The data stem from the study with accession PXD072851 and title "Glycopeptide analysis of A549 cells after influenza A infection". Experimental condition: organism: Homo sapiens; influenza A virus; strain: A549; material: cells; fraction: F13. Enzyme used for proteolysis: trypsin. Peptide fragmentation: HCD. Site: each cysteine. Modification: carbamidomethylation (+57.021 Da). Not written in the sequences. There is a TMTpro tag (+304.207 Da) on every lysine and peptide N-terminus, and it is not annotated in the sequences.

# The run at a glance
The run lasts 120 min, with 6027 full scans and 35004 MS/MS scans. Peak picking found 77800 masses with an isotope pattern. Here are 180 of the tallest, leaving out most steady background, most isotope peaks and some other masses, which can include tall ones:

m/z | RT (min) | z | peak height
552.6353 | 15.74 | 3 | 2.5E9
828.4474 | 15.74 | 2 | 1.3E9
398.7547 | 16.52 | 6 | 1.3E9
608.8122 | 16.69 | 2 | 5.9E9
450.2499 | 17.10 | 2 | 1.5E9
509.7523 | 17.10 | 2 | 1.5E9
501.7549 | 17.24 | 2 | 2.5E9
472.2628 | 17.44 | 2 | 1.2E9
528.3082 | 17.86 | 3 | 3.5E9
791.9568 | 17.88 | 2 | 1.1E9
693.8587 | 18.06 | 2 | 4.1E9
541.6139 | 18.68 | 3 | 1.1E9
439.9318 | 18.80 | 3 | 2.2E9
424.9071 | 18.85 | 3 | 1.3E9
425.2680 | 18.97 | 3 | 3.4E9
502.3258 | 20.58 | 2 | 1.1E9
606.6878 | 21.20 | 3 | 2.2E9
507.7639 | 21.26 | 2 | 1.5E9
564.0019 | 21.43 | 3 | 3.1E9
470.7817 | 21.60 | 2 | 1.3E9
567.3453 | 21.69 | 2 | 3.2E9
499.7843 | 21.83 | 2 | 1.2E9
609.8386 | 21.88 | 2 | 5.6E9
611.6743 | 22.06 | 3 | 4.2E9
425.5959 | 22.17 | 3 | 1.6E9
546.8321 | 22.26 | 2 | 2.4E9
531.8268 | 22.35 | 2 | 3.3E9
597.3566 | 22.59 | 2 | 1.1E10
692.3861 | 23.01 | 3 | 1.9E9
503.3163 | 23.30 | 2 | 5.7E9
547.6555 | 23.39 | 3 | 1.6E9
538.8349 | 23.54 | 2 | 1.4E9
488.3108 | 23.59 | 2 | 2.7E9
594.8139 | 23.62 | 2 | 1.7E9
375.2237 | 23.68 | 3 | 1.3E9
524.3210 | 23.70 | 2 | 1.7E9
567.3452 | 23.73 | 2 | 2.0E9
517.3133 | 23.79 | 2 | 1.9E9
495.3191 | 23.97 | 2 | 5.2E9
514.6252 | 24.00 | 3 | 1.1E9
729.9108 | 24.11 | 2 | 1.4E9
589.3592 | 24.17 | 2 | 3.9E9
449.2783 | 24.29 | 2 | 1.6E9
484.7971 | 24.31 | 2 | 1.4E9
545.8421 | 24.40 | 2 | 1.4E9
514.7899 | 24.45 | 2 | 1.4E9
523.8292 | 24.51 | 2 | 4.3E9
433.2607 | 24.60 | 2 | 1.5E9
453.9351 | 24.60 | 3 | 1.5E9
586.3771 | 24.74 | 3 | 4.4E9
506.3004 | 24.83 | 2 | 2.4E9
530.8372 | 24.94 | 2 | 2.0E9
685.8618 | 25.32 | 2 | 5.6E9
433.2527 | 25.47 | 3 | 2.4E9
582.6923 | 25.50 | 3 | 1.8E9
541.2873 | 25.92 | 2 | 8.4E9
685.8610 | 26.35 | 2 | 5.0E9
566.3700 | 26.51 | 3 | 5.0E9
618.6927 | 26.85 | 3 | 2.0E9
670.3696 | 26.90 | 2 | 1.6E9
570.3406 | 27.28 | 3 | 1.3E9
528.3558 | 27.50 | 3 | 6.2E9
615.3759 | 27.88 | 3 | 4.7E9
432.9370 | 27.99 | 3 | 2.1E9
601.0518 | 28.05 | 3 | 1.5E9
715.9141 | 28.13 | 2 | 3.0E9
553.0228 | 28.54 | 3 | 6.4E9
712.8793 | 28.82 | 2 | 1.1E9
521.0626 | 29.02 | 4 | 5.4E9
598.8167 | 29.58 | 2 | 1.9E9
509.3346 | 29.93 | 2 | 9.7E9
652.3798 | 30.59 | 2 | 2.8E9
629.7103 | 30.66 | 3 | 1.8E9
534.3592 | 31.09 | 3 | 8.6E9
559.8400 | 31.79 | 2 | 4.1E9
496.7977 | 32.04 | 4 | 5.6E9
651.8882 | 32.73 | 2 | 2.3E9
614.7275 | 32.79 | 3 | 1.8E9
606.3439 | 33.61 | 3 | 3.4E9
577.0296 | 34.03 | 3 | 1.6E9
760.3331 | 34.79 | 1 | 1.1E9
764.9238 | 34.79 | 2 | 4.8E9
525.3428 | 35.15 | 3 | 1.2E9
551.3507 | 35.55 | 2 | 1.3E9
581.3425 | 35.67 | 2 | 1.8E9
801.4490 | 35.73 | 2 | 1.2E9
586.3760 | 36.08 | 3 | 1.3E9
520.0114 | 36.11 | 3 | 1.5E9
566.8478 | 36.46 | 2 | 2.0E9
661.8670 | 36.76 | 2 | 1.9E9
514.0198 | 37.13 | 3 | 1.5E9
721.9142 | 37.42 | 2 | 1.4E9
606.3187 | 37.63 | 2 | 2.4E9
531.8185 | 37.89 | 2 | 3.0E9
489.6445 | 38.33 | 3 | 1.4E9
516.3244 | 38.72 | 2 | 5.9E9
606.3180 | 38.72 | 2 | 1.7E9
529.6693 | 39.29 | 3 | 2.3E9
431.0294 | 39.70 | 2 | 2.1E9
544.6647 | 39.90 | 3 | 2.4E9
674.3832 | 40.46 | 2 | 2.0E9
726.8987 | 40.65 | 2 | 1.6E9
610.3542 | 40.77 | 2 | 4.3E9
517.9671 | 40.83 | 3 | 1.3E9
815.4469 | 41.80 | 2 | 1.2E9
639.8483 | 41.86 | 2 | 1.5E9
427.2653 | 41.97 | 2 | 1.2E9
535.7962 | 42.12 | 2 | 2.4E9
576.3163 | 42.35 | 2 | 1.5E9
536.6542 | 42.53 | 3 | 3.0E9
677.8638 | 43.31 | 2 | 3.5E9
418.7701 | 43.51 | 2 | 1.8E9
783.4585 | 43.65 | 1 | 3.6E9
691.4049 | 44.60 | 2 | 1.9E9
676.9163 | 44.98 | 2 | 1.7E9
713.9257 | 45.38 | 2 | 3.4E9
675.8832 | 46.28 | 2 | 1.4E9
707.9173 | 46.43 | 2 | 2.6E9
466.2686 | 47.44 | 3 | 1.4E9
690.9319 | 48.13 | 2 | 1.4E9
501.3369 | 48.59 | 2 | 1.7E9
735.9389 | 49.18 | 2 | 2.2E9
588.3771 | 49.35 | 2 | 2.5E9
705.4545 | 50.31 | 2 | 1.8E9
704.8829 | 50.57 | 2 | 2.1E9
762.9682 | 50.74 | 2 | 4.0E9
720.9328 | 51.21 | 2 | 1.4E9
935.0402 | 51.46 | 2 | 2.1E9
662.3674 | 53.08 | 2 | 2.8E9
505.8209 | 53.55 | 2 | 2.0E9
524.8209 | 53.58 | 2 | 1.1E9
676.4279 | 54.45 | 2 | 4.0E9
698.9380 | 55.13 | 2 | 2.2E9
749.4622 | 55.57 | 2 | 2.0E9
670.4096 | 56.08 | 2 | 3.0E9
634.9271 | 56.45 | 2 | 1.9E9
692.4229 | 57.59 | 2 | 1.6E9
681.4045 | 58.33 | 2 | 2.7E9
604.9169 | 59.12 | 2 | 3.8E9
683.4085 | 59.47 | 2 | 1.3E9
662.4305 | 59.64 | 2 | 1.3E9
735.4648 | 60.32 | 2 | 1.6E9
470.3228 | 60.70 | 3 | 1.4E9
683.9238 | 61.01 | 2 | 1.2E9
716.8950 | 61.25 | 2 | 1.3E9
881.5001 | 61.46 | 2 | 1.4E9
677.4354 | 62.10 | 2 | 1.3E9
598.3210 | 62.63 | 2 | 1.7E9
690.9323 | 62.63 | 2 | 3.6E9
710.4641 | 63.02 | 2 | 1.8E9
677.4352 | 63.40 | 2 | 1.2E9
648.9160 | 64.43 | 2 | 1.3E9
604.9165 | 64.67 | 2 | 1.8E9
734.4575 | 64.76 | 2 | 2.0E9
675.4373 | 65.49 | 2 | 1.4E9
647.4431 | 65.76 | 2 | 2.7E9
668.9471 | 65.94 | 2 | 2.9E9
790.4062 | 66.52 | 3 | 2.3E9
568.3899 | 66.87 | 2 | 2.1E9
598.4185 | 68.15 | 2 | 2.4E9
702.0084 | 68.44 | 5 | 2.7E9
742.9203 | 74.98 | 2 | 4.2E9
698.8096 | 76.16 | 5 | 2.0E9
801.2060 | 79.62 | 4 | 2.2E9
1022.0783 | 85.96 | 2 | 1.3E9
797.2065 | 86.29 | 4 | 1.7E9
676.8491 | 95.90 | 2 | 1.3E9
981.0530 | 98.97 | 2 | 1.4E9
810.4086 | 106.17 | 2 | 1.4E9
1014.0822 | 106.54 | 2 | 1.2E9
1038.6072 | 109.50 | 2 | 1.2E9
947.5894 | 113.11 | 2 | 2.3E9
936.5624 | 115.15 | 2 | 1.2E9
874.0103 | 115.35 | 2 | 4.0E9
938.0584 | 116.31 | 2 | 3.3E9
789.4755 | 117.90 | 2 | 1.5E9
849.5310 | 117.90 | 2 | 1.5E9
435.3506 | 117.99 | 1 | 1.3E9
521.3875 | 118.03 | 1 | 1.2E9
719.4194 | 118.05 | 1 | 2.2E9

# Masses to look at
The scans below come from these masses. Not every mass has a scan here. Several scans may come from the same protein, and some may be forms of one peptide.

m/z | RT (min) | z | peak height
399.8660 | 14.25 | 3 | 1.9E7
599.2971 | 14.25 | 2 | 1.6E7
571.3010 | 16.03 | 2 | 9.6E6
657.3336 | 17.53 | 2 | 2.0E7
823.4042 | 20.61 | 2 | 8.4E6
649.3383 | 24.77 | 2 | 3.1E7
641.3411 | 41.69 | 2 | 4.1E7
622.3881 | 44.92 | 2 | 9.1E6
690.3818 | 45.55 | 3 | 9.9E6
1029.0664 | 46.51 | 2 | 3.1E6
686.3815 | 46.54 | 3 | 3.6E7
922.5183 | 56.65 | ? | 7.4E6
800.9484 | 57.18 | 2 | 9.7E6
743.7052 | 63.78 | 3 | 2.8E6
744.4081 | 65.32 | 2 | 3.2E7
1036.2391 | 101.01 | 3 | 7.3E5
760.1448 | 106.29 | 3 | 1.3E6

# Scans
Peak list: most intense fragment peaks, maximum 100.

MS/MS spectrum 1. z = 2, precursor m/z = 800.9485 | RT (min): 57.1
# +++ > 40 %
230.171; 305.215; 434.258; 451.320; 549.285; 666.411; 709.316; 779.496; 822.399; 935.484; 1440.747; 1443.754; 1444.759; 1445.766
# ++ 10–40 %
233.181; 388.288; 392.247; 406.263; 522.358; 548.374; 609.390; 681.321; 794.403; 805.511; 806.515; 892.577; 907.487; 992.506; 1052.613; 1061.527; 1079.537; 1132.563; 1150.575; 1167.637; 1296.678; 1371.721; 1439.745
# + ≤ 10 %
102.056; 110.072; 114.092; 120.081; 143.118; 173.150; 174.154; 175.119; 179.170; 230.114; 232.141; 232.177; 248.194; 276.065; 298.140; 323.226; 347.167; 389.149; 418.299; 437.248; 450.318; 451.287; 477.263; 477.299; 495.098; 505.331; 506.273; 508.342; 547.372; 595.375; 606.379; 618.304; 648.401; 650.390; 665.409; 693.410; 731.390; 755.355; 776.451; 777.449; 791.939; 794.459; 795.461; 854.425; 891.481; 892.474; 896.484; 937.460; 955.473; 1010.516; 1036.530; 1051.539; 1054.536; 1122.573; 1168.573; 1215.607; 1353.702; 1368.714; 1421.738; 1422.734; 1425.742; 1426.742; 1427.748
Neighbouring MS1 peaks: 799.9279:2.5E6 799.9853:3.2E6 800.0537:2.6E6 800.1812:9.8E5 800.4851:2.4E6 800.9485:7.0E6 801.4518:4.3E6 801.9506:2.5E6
Likeliest peptide: EDCLLGSAK (99%)
From: HMG box transcription factor BBX (BBX, Q8WY36)
Fragment annotation: {"y1": 451.320, "y2": 522.358, "y3": 609.390, "y4": 666.411, "y5": 779.496, "y6": 892.577, "y7": 1052.613, "y8": 1167.637, "b1": 434.258, "b2": 549.285, "b3": 709.316, "b4": 822.399, "b5": 935.484, "b6": 992.506, "b7": 1079.537, "b8": 1150.575, "y2-NH3": 505.331, "y4-H2O": 648.401, "b7-H2O": 1061.527, "b8-H2O": 1132.563, "a1": 406.263, "a3": 681.321, "a4": 794.403, "a5": 907.487, "a7": 1051.539, "a8": 1122.573, "precursor-H2O^2": 791.939, "int. DC": 276.065, "int. DCL": 389.149, "imm E": 102.056, "cleaved tag": 305.215}
Another precursor seems to contribute: SITSTPLSGK (2+, m/z 799.99): y2 508.342, y3 595.375, b3 606.379, b4 693.410, b5 794.459, y5 805.511

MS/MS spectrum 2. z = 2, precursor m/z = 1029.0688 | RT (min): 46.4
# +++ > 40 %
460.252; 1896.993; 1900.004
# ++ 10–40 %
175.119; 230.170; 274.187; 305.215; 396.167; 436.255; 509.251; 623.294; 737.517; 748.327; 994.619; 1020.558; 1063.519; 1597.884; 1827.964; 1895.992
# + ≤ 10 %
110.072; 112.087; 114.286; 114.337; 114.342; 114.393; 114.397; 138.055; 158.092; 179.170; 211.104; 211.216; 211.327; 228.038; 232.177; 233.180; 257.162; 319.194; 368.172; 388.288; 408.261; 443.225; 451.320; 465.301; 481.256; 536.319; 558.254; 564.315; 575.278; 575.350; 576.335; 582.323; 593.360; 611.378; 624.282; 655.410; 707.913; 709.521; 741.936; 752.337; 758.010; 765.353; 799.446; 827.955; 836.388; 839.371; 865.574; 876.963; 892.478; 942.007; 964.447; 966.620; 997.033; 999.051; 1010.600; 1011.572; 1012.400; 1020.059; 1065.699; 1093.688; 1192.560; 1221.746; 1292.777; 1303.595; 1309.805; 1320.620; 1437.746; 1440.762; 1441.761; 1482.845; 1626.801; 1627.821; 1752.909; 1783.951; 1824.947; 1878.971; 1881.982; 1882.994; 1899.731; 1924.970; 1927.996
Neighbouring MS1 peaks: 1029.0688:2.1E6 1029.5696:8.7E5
Likeliest peptide: KQEVQAW[Trp->Kynurenin]DGEVR (90%)
From: Ubiquitin carboxyl-terminal hydrolase 5 (USP5, P45974)
Fragment annotation: {"y1": 175.119, "y2": 274.187, "y4": 460.252, "y5": 575.278, "y6": 765.353, "y7": 836.388, "y8": 964.447, "y9": 1063.519, "y10": 1192.560, "y11": 1320.620, "b1": 737.517, "b2": 865.574, "b3": 994.619, "b4": 1093.688, "b5": 1221.746, "b6": 1292.777, "b7": 1482.845, "b7^2": 741.936, "b8": 1597.884, "b8^2": 799.446, "b9^2": 827.955, "b10": 1783.951, "b10^2": 892.478, "b11^2": 942.007, "y1-NH3": 158.092, "y2-NH3": 257.162, "y4-NH3": 443.225, "y5-NH3": 558.254, "y6-NH3": 748.327, "y11-NH3": 1303.595, "a1": 709.521, "a3": 966.620, "a4": 1065.699, "precursor-H2O^2": 1020.059, "precursor-NH3^2": 1020.558, "imm R-NH3": 112.087, "cleaved tag": 305.215}

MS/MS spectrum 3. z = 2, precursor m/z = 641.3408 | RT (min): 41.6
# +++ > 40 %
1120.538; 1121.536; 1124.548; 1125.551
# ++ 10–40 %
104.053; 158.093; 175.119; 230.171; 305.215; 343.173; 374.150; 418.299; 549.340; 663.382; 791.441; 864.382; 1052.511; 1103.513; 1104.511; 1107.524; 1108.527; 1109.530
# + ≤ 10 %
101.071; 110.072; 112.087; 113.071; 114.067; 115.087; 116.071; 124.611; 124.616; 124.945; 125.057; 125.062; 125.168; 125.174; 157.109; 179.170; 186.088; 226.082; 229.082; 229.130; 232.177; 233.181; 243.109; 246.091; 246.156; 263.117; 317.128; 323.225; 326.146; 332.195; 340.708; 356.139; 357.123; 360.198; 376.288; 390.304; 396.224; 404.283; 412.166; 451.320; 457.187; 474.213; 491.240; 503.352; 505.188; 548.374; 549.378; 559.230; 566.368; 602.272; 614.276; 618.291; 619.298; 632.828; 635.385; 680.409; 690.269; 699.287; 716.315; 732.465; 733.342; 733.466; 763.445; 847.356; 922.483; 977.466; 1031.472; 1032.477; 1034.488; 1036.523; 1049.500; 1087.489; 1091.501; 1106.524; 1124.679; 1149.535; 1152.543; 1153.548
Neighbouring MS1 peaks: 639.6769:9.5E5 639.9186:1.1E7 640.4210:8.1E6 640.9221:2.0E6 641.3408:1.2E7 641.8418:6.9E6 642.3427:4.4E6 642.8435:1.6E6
Likeliest peptide: LMNQMNAR (99%)
From: Hydroxysteroid dehydrogenase-like protein 2 (HSDL2, Q6YN16)
Fragment annotation: {"y1": 175.119, "y2": 246.156, "y3": 360.198, "y4": 491.240, "y5": 619.298, "y6": 733.342, "y7": 864.382, "b1": 418.299, "b2": 549.340, "b3": 663.382, "b4": 791.441, "b5": 922.483, "b6": 1036.523, "y1-H2O": 157.109, "y1-NH3": 158.093, "y2-NH3": 229.130, "y3-NH3": 343.173, "y4-NH3": 474.213, "y5-NH3": 602.272, "y6-NH3": 716.315, "y7-NH3": 847.356, "a1": 390.304, "a3": 635.385, "a4": 763.445, "precursor-NH3^2": 632.828, "int. MNA": 317.128, "int. MNQ": 374.150, "int. MNQM": 505.188, "imm Q": 101.071, "imm M": 104.053, "imm R-NH3": 112.087, "cleaved tag": 305.215}

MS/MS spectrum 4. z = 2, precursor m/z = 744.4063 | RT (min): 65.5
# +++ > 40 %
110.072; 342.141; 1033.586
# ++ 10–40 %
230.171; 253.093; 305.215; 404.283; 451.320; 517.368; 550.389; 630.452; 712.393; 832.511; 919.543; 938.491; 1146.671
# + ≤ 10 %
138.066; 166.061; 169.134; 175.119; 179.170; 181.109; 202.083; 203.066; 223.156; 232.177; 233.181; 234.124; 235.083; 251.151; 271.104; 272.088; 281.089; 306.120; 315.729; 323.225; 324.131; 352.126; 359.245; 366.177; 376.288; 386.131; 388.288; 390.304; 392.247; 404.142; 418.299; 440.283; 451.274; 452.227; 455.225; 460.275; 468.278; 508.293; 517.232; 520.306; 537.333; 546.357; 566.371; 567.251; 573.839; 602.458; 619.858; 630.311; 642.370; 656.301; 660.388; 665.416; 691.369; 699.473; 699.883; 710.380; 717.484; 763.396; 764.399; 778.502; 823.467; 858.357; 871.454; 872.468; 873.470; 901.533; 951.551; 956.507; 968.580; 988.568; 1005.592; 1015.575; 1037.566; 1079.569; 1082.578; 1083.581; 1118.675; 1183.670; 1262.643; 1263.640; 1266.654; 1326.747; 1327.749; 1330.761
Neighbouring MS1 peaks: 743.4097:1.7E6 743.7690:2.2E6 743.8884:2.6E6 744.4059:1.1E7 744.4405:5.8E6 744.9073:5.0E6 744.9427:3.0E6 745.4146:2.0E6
Likeliest peptide: VLLSDSNLHDA (99%)
From: Anamorsin (CIAPIN1, Q6FI81)
Fragment annotation: {"y3": 342.141, "y4": 455.225, "y6": 656.301, "y8": 858.357, "b1": 404.283, "b2": 517.368, "b3": 630.452, "b4": 717.484, "b5": 832.511, "b6": 919.543, "b7": 1033.586, "b8": 1146.671, "b9^2": 642.370, "b10^2": 699.883, "y3-H2O": 324.131, "b4-H2O": 699.473, "b6-H2O": 901.533, "b7-H2O": 1015.575, "b10-NH3^2": 691.369, "a1": 376.288, "a3": 602.458, "a7": 1005.592, "a8": 1118.675, "int. SN": 202.083, "int. SD": 203.066, "int. LH-CO": 223.156, "int. LH": 251.151, "int. HD": 253.093, "int. LHD": 366.177, "int. SDSN": 404.142, "int. SNLH": 452.227, "imm H": 110.072, "cleaved tag": 305.215}

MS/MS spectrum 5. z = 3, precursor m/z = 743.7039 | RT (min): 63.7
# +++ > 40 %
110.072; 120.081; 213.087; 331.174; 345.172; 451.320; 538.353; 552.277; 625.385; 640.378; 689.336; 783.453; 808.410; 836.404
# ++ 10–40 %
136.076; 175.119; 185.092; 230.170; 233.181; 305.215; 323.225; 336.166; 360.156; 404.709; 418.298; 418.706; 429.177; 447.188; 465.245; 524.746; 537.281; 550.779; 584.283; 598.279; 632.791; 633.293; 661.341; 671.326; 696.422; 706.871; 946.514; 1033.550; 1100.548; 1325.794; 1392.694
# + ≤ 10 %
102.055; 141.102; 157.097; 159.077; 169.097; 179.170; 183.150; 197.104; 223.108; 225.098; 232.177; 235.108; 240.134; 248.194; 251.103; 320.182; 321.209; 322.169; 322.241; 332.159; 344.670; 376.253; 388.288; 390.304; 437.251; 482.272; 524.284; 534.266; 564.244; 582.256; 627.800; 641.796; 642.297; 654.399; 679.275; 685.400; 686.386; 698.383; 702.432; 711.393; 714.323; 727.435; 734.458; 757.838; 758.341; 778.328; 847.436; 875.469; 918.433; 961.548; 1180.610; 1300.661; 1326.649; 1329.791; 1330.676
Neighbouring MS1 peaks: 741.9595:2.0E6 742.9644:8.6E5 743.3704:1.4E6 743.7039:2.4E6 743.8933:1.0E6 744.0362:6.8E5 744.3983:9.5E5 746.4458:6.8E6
Likeliest peptide: CSHFPDFSYSASSK via the M+1 peak (99%)
From: HMG box transcription factor BBX (BBX, Q8WY36)
Fragment annotation: {"y1": 451.320, "y2": 538.353, "y3": 625.385, "y4": 696.422, "y5": 783.453, "y6": 946.514, "y7": 1033.550, "y8": 1180.610, "y10": 1392.694, "b1": 465.245, "b2": 552.277, "b3": 689.336, "b3^2": 345.172, "b4": 836.404, "b4^2": 418.706, "b6^2": 524.746, "b7^2": 598.279, "b8^2": 641.796, "b2-H2O": 534.266, "b3-H2O": 671.326, "b3-H2O^2": 336.166, "b8-H2O^2": 632.791, "b9-H2O^2": 714.323, "b10-H2O^2": 757.838, "a1": 437.251, "a2": 524.284, "a3": 661.341, "a4": 808.410, "int. SA": 159.077, "int. PD-CO": 185.092, "int. SH-CO": 197.104, "int. PD": 213.087, "int. SY-CO": 223.108, "int. SH": 225.098, "int. FS": 235.108, "int. SY": 251.103, "int. FPD": 360.156, "int. PDFS": 447.188, "imm H": 110.072, "imm F": 120.081, "imm Y": 136.076, "cleaved tag": 305.215, "b8-H2O^2 isotope": 633.293, "b8^2 isotope": 642.297, "b10-H2O^2 isotope": 758.341}

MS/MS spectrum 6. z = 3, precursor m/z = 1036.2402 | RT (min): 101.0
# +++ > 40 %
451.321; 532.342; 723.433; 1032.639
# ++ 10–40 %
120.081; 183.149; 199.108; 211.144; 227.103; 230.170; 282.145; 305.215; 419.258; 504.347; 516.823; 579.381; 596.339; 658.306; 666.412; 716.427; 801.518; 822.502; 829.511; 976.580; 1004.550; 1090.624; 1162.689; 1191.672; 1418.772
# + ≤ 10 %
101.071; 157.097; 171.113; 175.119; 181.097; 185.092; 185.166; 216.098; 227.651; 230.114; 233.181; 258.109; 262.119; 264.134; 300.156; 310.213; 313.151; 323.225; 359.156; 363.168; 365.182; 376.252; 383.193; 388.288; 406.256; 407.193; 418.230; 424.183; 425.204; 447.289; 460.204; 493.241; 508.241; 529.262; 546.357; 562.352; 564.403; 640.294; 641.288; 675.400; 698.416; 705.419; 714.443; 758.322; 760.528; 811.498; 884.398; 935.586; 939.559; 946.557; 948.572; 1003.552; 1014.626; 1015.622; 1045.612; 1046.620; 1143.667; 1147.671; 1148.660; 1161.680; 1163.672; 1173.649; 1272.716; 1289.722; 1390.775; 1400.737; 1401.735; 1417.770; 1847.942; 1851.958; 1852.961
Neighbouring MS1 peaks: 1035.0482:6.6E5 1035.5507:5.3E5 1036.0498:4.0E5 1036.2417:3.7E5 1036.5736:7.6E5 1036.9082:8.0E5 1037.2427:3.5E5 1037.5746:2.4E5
Likeliest peptide: NIPSIFNTPEPTTTQEPLVGSQK (99%)
From: HMG box transcription factor BBX (BBX, Q8WY36)
Fragment annotation: {"y1": 451.321, "y2": 579.381, "y3": 666.412, "y4": 723.433, "y5": 822.502, "y6": 935.586, "y7": 1032.639, "y7^2": 516.823, "y8": 1161.680, "b1": 419.258, "b2": 532.342, "b4": 716.427, "b5": 829.511, "b6": 976.580, "b7": 1090.624, "b8": 1191.672, "b10": 1417.770, "y2-NH3": 562.352, "y4-H2O": 705.419, "y7-H2O": 1014.626, "y7-NH3": 1015.622, "y8-H2O": 1143.667, "y9-NH3": 1272.716, "b4-H2O": 698.416, "b5-H2O": 811.498, "b10-NH3": 1400.737, "a2": 504.347, "a5": 801.518, "a8": 1163.672, "int. VG": 157.097, "int. TP-CO": 171.113, "int. TP-H2O": 181.097, "int. IP-CO": 183.149, "int. PS": 185.092, "int. TP": 199.108, "int. IP": 211.144, "int. NT": 216.098, "int. PE": 227.103, "int. TQ": 230.114, "int. QE": 258.109, "int. FN": 262.119, "int. PTT-H2O": 282.145, "int. PTT": 300.156, "int. PLV": 310.213, "int. NTP": 313.151, "int. TQE": 359.156, "int. FNT": 363.168, "int. TPEP": 425.204, "int. TTQE": 460.204, "int. PTTTQ": 529.262, "int. PTTTQE": 658.306, "imm Q": 101.071, "imm F": 120.081, "cleaved tag": 305.215, "b10-NH3 isotope": 1401.735}

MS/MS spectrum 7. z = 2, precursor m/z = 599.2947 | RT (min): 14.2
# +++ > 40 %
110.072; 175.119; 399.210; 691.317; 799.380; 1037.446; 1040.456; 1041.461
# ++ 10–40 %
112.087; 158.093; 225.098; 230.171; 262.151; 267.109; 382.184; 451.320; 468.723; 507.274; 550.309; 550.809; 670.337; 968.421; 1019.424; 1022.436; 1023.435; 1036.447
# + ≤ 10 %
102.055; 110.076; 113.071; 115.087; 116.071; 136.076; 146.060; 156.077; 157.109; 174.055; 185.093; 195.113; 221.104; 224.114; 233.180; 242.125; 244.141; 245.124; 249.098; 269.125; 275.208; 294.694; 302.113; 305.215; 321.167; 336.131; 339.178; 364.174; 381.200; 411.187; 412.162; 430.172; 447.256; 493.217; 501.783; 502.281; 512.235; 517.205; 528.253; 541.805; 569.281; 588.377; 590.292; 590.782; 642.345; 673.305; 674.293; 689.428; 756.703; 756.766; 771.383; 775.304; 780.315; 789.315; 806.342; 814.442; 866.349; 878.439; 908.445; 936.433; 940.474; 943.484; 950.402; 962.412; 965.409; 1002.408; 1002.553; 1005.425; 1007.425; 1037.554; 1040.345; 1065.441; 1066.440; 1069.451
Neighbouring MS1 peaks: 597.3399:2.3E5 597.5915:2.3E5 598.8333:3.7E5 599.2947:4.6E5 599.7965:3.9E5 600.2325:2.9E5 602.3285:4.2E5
Likeliest peptide: SDYEHSR (99%)
From: Pre-mRNA-splicing factor CWC22 homolog (CWC22, Q9HCG8)
Fragment annotation: {"y1": 175.119, "y2": 262.151, "y3": 399.210, "y4": 528.253, "y5": 691.317, "y6": 806.342, "b2": 507.274, "b3": 670.337, "b4": 799.380, "b5": 936.433, "b5^2": 468.723, "b6^2": 512.235, "y1-H2O": 157.109, "y1-NH3": 158.093, "y2-H2O": 244.141, "y2-NH3": 245.124, "y3-H2O": 381.200, "y3-NH3": 382.184, "y5-H2O": 673.305, "y5-NH3": 674.293, "y6-NH3": 789.315, "a3": 642.345, "a4": 771.383, "a5": 908.445, "precursor-H2O^2": 590.292, "precursor-NH3^2": 590.782, "int. HS": 225.098, "int. EH-H2O": 249.098, "int. EH": 267.109, "int. YEH-H2O": 412.162, "int. YEH": 430.172, "int. YEHS": 517.205, "imm E": 102.055, "imm H": 110.072, "imm R-NH3": 112.087, "imm Y": 136.076, "cleaved tag": 305.215}

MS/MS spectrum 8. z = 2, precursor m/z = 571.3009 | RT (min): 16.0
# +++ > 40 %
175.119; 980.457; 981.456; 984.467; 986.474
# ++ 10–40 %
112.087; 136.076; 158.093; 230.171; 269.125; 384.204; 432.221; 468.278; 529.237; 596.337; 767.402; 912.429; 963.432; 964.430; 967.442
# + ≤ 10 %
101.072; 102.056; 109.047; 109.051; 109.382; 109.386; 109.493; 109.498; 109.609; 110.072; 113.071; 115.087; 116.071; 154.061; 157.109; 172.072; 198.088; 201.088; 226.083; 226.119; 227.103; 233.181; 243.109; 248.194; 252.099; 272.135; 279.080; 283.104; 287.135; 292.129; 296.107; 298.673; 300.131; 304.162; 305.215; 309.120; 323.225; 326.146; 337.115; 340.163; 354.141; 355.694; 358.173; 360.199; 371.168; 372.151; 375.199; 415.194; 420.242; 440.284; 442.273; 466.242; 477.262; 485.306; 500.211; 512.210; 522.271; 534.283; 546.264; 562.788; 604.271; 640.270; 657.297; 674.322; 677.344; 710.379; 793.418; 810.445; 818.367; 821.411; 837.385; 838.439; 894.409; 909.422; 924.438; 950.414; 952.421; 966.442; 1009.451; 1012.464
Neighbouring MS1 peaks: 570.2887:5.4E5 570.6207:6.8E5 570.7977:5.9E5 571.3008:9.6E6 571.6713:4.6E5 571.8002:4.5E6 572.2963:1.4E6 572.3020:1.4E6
Likeliest peptide: YQNGAER (99%)
From: Pre-mRNA-splicing factor CWC22 homolog (CWC22, Q9HCG8)
Fragment annotation: {"y1": 175.119, "y2": 304.162, "y3": 375.199, "y4": 432.221, "y5": 546.264, "y6": 674.322, "b1": 468.278, "b2": 596.337, "b3": 710.379, "b4": 767.402, "b5": 838.439, "y1-H2O": 157.109, "y1-NH3": 158.093, "y2-NH3": 287.135, "y3-NH3": 358.173, "y4-NH3": 415.194, "y5-NH3": 529.237, "y6-NH3": 657.297, "b5-NH3": 821.411, "a1": 440.284, "a5": 810.445, "precursor-NH3^2": 562.788, "int. NGA": 243.109, "int. QNG": 300.131, "int. QNGA": 371.168, "int. NGAE": 372.151, "imm Q": 101.072, "imm E": 102.056, "imm R-NH3": 112.087, "imm Y": 136.076, "cleaved tag": 305.215}

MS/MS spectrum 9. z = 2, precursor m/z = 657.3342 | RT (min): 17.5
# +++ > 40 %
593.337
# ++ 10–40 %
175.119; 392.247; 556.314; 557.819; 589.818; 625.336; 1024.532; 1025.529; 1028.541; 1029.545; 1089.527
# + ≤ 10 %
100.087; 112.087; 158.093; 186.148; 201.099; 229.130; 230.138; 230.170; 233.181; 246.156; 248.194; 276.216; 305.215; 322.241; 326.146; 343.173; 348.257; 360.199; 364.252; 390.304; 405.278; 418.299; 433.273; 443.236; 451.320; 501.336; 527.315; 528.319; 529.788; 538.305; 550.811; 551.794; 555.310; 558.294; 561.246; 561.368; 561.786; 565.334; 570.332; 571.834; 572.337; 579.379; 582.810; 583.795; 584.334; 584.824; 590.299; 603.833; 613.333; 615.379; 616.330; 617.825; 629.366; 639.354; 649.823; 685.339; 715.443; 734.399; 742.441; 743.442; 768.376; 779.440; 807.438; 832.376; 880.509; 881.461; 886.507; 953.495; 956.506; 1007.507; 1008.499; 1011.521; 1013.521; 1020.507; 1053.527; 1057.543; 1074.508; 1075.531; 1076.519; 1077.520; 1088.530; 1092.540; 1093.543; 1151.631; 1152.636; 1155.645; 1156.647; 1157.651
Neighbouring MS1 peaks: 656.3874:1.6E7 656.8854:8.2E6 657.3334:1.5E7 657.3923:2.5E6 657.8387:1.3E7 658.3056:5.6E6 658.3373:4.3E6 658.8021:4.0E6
Relative to scan 3, the neutral mass is about 31.99 Da heavier. Recurring here: scan 3's b1, y1, y2 and y3.
Likeliest peptide: LM[Oxidation]NQM[Oxidation]NAR (90%)
From: Hydroxysteroid dehydrogenase-like protein 2 (HSDL2, Q6YN16)
Fragment annotation: {"y1": 175.119, "y2": 246.156, "y3": 360.199, "b1": 418.299, "b2": 565.334, "b4": 807.438, "y1-NH3": 158.093, "y2-NH3": 229.130, "y3-NH3": 343.173, "y4-CH4SO": 443.236, "y6-CH4SO": 685.339, "y7-CH4SO": 832.376, "b2-CH4SO": 501.336, "b3-CH4SO": 615.379, "b4-CH4SO": 743.442, "a1": 390.304, "a4": 779.440, "precursor-CH4SO^2": 625.336, "imm R-NH3": 112.087, "cleaved tag": 305.215}

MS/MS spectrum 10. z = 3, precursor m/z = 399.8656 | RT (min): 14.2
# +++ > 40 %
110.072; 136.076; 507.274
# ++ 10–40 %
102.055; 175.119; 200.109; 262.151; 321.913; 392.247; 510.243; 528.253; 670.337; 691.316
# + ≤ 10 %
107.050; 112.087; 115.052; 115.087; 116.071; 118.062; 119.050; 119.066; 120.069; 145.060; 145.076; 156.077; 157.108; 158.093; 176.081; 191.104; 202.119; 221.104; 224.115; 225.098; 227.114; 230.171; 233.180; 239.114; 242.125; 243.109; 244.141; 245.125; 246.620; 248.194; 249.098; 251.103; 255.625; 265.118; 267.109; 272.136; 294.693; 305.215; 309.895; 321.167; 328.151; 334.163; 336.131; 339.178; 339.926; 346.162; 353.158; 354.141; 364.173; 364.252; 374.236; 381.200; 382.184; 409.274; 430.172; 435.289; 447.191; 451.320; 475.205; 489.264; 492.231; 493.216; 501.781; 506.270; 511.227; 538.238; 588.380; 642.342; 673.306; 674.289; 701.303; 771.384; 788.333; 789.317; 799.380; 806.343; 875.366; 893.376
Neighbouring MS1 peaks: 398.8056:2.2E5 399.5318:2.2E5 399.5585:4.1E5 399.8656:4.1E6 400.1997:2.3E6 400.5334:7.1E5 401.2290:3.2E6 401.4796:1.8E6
Same neutral mass as scan 7, at another charge and at about the same time. Shared peaks include scan 7's b2, b3, b4, y1, y2, y4, y5 and y6.
Likeliest peptide: SDYEHSR (99%)
From: Pre-mRNA-splicing factor CWC22 homolog (CWC22, Q9HCG8)
Fragment annotation: {"y1": 175.119, "y2": 262.151, "y3^2": 200.109, "y4": 528.253, "y5": 691.316, "y5^2": 346.162, "y6": 806.343, "b1": 392.247, "b2": 507.274, "b3": 670.337, "b4": 799.380, "y1-H2O": 157.108, "y1-NH3": 158.093, "y2-H2O": 244.141, "y2-NH3": 245.125, "y3-H2O": 381.200, "y3-NH3": 382.184, "y3-H2O^2": 191.104, "y4-H2O": 510.243, "y4-NH3": 511.227, "y4-H2O^2": 255.625, "y5-H2O": 673.306, "y5-NH3": 674.289, "y6-H2O": 788.333, "y6-NH3": 789.317, "b2-H2O": 489.264, "a1": 364.252, "a3": 642.342, "a4": 771.384, "int. HS": 225.098, "int. EH-CO": 239.114, "int. EH-H2O": 249.098, "int. EH": 267.109, "int. EHS-H2O": 336.131, "int. EHS": 354.141, "int. YEH": 430.172, "imm E": 102.055, "imm H": 110.072, "imm R-NH3": 112.087, "imm Y": 136.076, "cleaved tag": 305.215}

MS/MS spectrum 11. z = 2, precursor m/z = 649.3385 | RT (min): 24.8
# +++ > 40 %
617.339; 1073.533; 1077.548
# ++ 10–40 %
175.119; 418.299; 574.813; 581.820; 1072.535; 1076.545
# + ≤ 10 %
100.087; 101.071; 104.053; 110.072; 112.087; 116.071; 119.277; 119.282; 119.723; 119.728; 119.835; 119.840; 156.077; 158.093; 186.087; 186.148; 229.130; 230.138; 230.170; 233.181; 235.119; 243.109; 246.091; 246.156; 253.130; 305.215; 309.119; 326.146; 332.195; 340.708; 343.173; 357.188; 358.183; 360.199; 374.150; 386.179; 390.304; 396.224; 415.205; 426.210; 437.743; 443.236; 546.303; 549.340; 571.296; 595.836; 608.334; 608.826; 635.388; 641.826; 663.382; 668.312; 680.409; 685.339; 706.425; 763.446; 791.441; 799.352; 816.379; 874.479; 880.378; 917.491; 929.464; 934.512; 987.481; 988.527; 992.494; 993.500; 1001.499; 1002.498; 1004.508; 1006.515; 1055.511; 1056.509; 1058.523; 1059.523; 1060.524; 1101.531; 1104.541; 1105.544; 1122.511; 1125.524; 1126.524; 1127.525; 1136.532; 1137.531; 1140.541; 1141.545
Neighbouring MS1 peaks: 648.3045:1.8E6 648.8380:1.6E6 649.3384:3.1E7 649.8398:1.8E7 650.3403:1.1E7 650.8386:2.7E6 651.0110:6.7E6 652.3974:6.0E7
Against scan 9, this peptide measures about 15.99 Da lighter. The peaks in common include that scan's b1, y1, y2 and y3. Moved by the same mass: that scan's b2 to 549.340, b4 to 791.441.
Likeliest peptide: LMNQM[Oxidation]NAR (99%)
From: Hydroxysteroid dehydrogenase-like protein 2 (HSDL2, Q6YN16)
Fragment annotation: {"y1": 175.119, "y2": 246.156, "y3": 360.199, "y7": 880.378, "b1": 418.299, "b2": 549.340, "b3": 663.382, "b4": 791.441, "y1-NH3": 158.093, "y2-NH3": 229.130, "y3-NH3": 343.173, "y4-CH4SO": 443.236, "y5-CH4SO": 571.296, "y6-CH4SO": 685.339, "y7-CH4SO": 816.379, "b5-CH4SO": 874.479, "b6-CH4SO": 988.527, "b7-H2O": 1105.544, "a1": 390.304, "a3": 635.388, "a4": 763.446, "precursor-CH4SO^2": 617.339, "imm Q": 101.071, "imm M": 104.053, "imm R-NH3": 112.087, "cleaved tag": 305.215}

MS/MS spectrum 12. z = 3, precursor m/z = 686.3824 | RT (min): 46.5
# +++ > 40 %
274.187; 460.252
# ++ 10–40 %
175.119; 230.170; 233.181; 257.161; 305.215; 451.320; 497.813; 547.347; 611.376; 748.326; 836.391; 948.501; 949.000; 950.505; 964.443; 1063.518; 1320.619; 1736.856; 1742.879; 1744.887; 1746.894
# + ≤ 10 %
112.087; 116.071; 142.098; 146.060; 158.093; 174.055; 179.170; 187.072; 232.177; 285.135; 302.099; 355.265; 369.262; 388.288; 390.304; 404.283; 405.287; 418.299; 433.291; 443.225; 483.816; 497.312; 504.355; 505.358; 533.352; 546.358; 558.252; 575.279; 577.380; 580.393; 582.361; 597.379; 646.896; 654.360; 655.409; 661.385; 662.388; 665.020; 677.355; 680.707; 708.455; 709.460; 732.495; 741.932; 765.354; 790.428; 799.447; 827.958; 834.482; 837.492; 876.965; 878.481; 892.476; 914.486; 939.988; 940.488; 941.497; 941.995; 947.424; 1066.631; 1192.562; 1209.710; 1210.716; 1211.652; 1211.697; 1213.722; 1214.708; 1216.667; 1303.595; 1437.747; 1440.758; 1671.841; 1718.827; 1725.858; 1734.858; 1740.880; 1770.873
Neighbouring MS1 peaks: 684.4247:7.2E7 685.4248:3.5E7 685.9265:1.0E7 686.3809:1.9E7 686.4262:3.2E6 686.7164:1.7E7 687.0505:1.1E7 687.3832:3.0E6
The same neutral mass as scan 2, at another charge and at about the same time. The peaks in common include scan 2's y4, y5, y6, y7, y8, y9, y10 and y11.
Likeliest peptide: KQEVQAW[Trp->Kynurenin]DGEVR (90%)
From: Ubiquitin carboxyl-terminal hydrolase 5 (USP5, P45974)
Fragment annotation: {"y1": 175.119, "y2": 274.187, "y4": 460.252, "y5": 575.279, "y6": 765.354, "y7": 836.391, "y8": 964.443, "y9": 1063.518, "y10": 1192.562, "y11": 1320.619, "b1^2": 369.262, "b2^2": 433.291, "b3^2": 497.813, "b4^2": 547.347, "b5^2": 611.376, "b6^2": 646.896, "b7^2": 741.932, "b8^2": 799.447, "b9^2": 827.958, "b10^2": 892.476, "y1-NH3": 158.093, "y2-NH3": 257.161, "y4-NH3": 443.225, "y5-NH3": 558.252, "y6-NH3": 748.326, "y8-NH3": 947.424, "y11-NH3": 1303.595, "precursor-NH3^3": 680.707, "int. GE": 187.072, "int. DGE": 302.099, "imm R-NH3": 112.087, "cleaved tag": 305.215}

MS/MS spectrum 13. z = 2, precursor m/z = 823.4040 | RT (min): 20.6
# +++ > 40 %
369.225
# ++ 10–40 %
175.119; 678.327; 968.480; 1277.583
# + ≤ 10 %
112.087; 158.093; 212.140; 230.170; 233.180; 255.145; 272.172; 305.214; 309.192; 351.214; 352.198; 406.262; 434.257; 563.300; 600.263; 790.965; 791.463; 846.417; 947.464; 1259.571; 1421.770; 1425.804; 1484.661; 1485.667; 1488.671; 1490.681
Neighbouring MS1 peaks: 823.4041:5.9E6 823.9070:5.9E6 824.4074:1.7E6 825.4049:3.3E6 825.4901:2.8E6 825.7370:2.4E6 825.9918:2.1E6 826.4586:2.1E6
Likeliest peptide: EEDPATGTGDPPR (99%)
From: Ubiquitin carboxyl-terminal hydrolase 5 (USP5, P45974)
Fragment annotation: {"y1": 175.119, "y2": 272.172, "y3": 369.225, "y10": 968.480, "b1": 434.257, "b2": 563.300, "b3": 678.327, "b5": 846.417, "b6": 947.464, "b10": 1277.583, "y1-NH3": 158.093, "y2-NH3": 255.145, "y3-H2O": 351.214, "y3-NH3": 352.198, "b10-H2O": 1259.571, "a1": 406.262, "imm R-NH3": 112.087, "cleaved tag": 305.214}

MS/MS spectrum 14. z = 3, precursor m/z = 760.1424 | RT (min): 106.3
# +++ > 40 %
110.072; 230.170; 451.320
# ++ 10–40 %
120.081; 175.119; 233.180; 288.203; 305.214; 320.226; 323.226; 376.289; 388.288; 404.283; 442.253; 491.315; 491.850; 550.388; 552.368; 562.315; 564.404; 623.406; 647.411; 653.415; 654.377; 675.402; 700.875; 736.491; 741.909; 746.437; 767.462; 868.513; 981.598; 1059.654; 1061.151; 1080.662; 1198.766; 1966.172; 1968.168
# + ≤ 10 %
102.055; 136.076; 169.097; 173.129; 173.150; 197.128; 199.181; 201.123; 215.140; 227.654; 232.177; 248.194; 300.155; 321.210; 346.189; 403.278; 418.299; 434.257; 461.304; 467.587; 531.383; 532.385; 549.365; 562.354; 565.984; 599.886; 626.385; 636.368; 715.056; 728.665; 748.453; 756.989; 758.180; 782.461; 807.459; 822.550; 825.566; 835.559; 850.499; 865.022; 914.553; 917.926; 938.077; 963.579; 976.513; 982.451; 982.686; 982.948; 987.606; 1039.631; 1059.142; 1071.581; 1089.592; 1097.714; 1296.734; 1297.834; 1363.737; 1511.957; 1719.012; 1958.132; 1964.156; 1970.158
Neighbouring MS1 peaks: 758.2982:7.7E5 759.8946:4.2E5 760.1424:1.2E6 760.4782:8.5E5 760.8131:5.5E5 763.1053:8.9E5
Likeliest peptide: VSYLTLVTDKVK (90%)
From: Autophagy protein 5 (ATG5, Q9H1Y0)
Fragment annotation: {"y1": 451.320, "y2": 550.388, "y3": 982.686, "y3^2": 491.850, "y4": 1097.714, "y4^2": 549.365, "y5": 1198.766, "y5^2": 599.886, "y6": 1297.834, "y8": 1511.957, "y11^2": 938.077, "b1": 404.283, "b2": 491.315, "b3": 654.377, "b4": 767.462, "b5": 868.513, "b6": 981.598, "b7": 1080.662, "b9": 1296.734, "b10^2": 865.022, "b11^2": 914.553, "b3-H2O": 636.368, "b5-H2O": 850.499, "b6-H2O": 963.579, "a1": 376.289, "a3": 626.385, "int. VTDK": 748.453, "imm Y": 136.076, "cleaved tag": 305.214}

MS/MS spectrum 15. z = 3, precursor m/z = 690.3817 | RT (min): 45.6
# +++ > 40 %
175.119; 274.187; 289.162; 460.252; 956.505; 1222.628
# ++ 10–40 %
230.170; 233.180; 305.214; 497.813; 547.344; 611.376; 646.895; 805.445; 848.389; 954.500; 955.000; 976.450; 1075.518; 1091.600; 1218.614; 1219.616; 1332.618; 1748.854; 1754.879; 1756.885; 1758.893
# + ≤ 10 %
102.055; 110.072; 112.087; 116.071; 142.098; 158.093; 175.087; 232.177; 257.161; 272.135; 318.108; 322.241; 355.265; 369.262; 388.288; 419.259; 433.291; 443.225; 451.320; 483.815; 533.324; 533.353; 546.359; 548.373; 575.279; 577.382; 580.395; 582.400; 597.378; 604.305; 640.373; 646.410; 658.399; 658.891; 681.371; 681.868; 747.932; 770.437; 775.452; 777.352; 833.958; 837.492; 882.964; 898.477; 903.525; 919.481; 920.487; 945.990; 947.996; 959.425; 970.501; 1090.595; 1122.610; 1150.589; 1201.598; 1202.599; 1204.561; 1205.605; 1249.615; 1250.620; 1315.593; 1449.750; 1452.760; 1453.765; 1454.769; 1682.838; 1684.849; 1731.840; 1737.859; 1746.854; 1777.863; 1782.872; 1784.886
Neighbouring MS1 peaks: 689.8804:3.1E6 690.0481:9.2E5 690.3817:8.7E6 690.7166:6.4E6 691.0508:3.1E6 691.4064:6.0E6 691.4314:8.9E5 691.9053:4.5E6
Relative to scan 12, this peptide measures about 12.00 Da heavier. Recurring here: scan 12's b3^2, b4^2, b5^2, b6^2, y1, y2, y4 and y5. Shifted by that mass, divided by the ion's charge: scan 12's b7^2 to 747.932, b8^2 to 805.445, b9^2 to 833.958, b10^2 to 898.477, y6 to 777.352.
Likeliest peptide: KQEVQAW[Oxidation]DGEVR (90%)
From: Ubiquitin carboxyl-terminal hydrolase 5 (USP5, P45974)
Fragment annotation: {"y1": 175.119, "y2": 274.187, "y4": 460.252, "y5": 575.279, "y6": 777.352, "y7": 848.389, "y8": 976.450, "y9": 1075.518, "y10": 1204.561, "y11": 1332.618, "b1^2": 369.262, "b2^2": 433.291, "b3^2": 497.813, "b4^2": 547.344, "b5^2": 611.376, "b6^2": 646.895, "b7^2": 747.932, "b8^2": 805.445, "b9^2": 833.958, "b10^2": 898.477, "y1-NH3": 158.093, "y2-NH3": 257.161, "y4-NH3": 443.225, "y8-NH3": 959.425, "y11-NH3": 1315.593, "int. W[Oxidation]D": 318.108, "imm E": 102.055, "imm R-NH3": 112.087, "cleaved tag": 305.214}

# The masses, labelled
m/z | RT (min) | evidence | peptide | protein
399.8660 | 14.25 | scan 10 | SDYEHSR | CWC22
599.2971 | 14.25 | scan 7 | SDYEHSR | CWC22
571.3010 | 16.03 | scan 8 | YQNGAER | CWC22
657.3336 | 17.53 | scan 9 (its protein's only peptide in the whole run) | LM[Oxidation]NQM[Oxidation]NAR | HSDL2 (rests on one peptide)
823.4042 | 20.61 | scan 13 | EEDPATGTGDPPR | USP5
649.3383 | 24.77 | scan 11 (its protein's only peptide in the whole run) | LMNQM[Oxidation]NAR | HSDL2 (rests on one peptide)
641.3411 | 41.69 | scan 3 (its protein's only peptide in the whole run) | LMNQMNAR | HSDL2 (rests on one peptide)
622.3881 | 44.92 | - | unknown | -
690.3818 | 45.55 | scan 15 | KQEVQAW[Oxidation]DGEVR | USP5
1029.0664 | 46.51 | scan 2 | KQEVQAW[Trp->Kynurenin]DGEVR | USP5
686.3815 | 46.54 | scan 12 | KQEVQAW[Trp->Kynurenin]DGEVR | USP5
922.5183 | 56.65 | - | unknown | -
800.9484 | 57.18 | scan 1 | EDCLLGSAK | BBX
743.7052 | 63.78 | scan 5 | CSHFPDFSYSASSK via the M+1 peak | BBX
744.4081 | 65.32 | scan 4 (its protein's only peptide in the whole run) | VLLSDSNLHDA | CIAPIN1 (rests on one peptide)
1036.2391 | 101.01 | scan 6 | NIPSIFNTPEPTTTQEPLVGSQK | BBX
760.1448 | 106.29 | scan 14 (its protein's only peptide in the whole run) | VSYLTLVTDKVK | ATG5 (rests on one peptide)

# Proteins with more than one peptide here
- Scans 1, 5 and 6: 3 peptides of HMG box transcription factor BBX (BBX, Q8WY36). These scans cover residues 403-416, 680-688 and 802-824 of its 941 residues.
- Scans 2, 12, 13 and 15: 2 peptides of Ubiquitin carboxyl-terminal hydrolase 5 (USP5, P45974). These scans cover residues 81-93 and 163-174 of its 858 residues.
- Scans 7, 8 and 10: 2 peptides of Pre-mRNA-splicing factor CWC22 homolog (CWC22, Q9HCG8). These scans cover residues 51-57 and 871-877 of its 908 residues.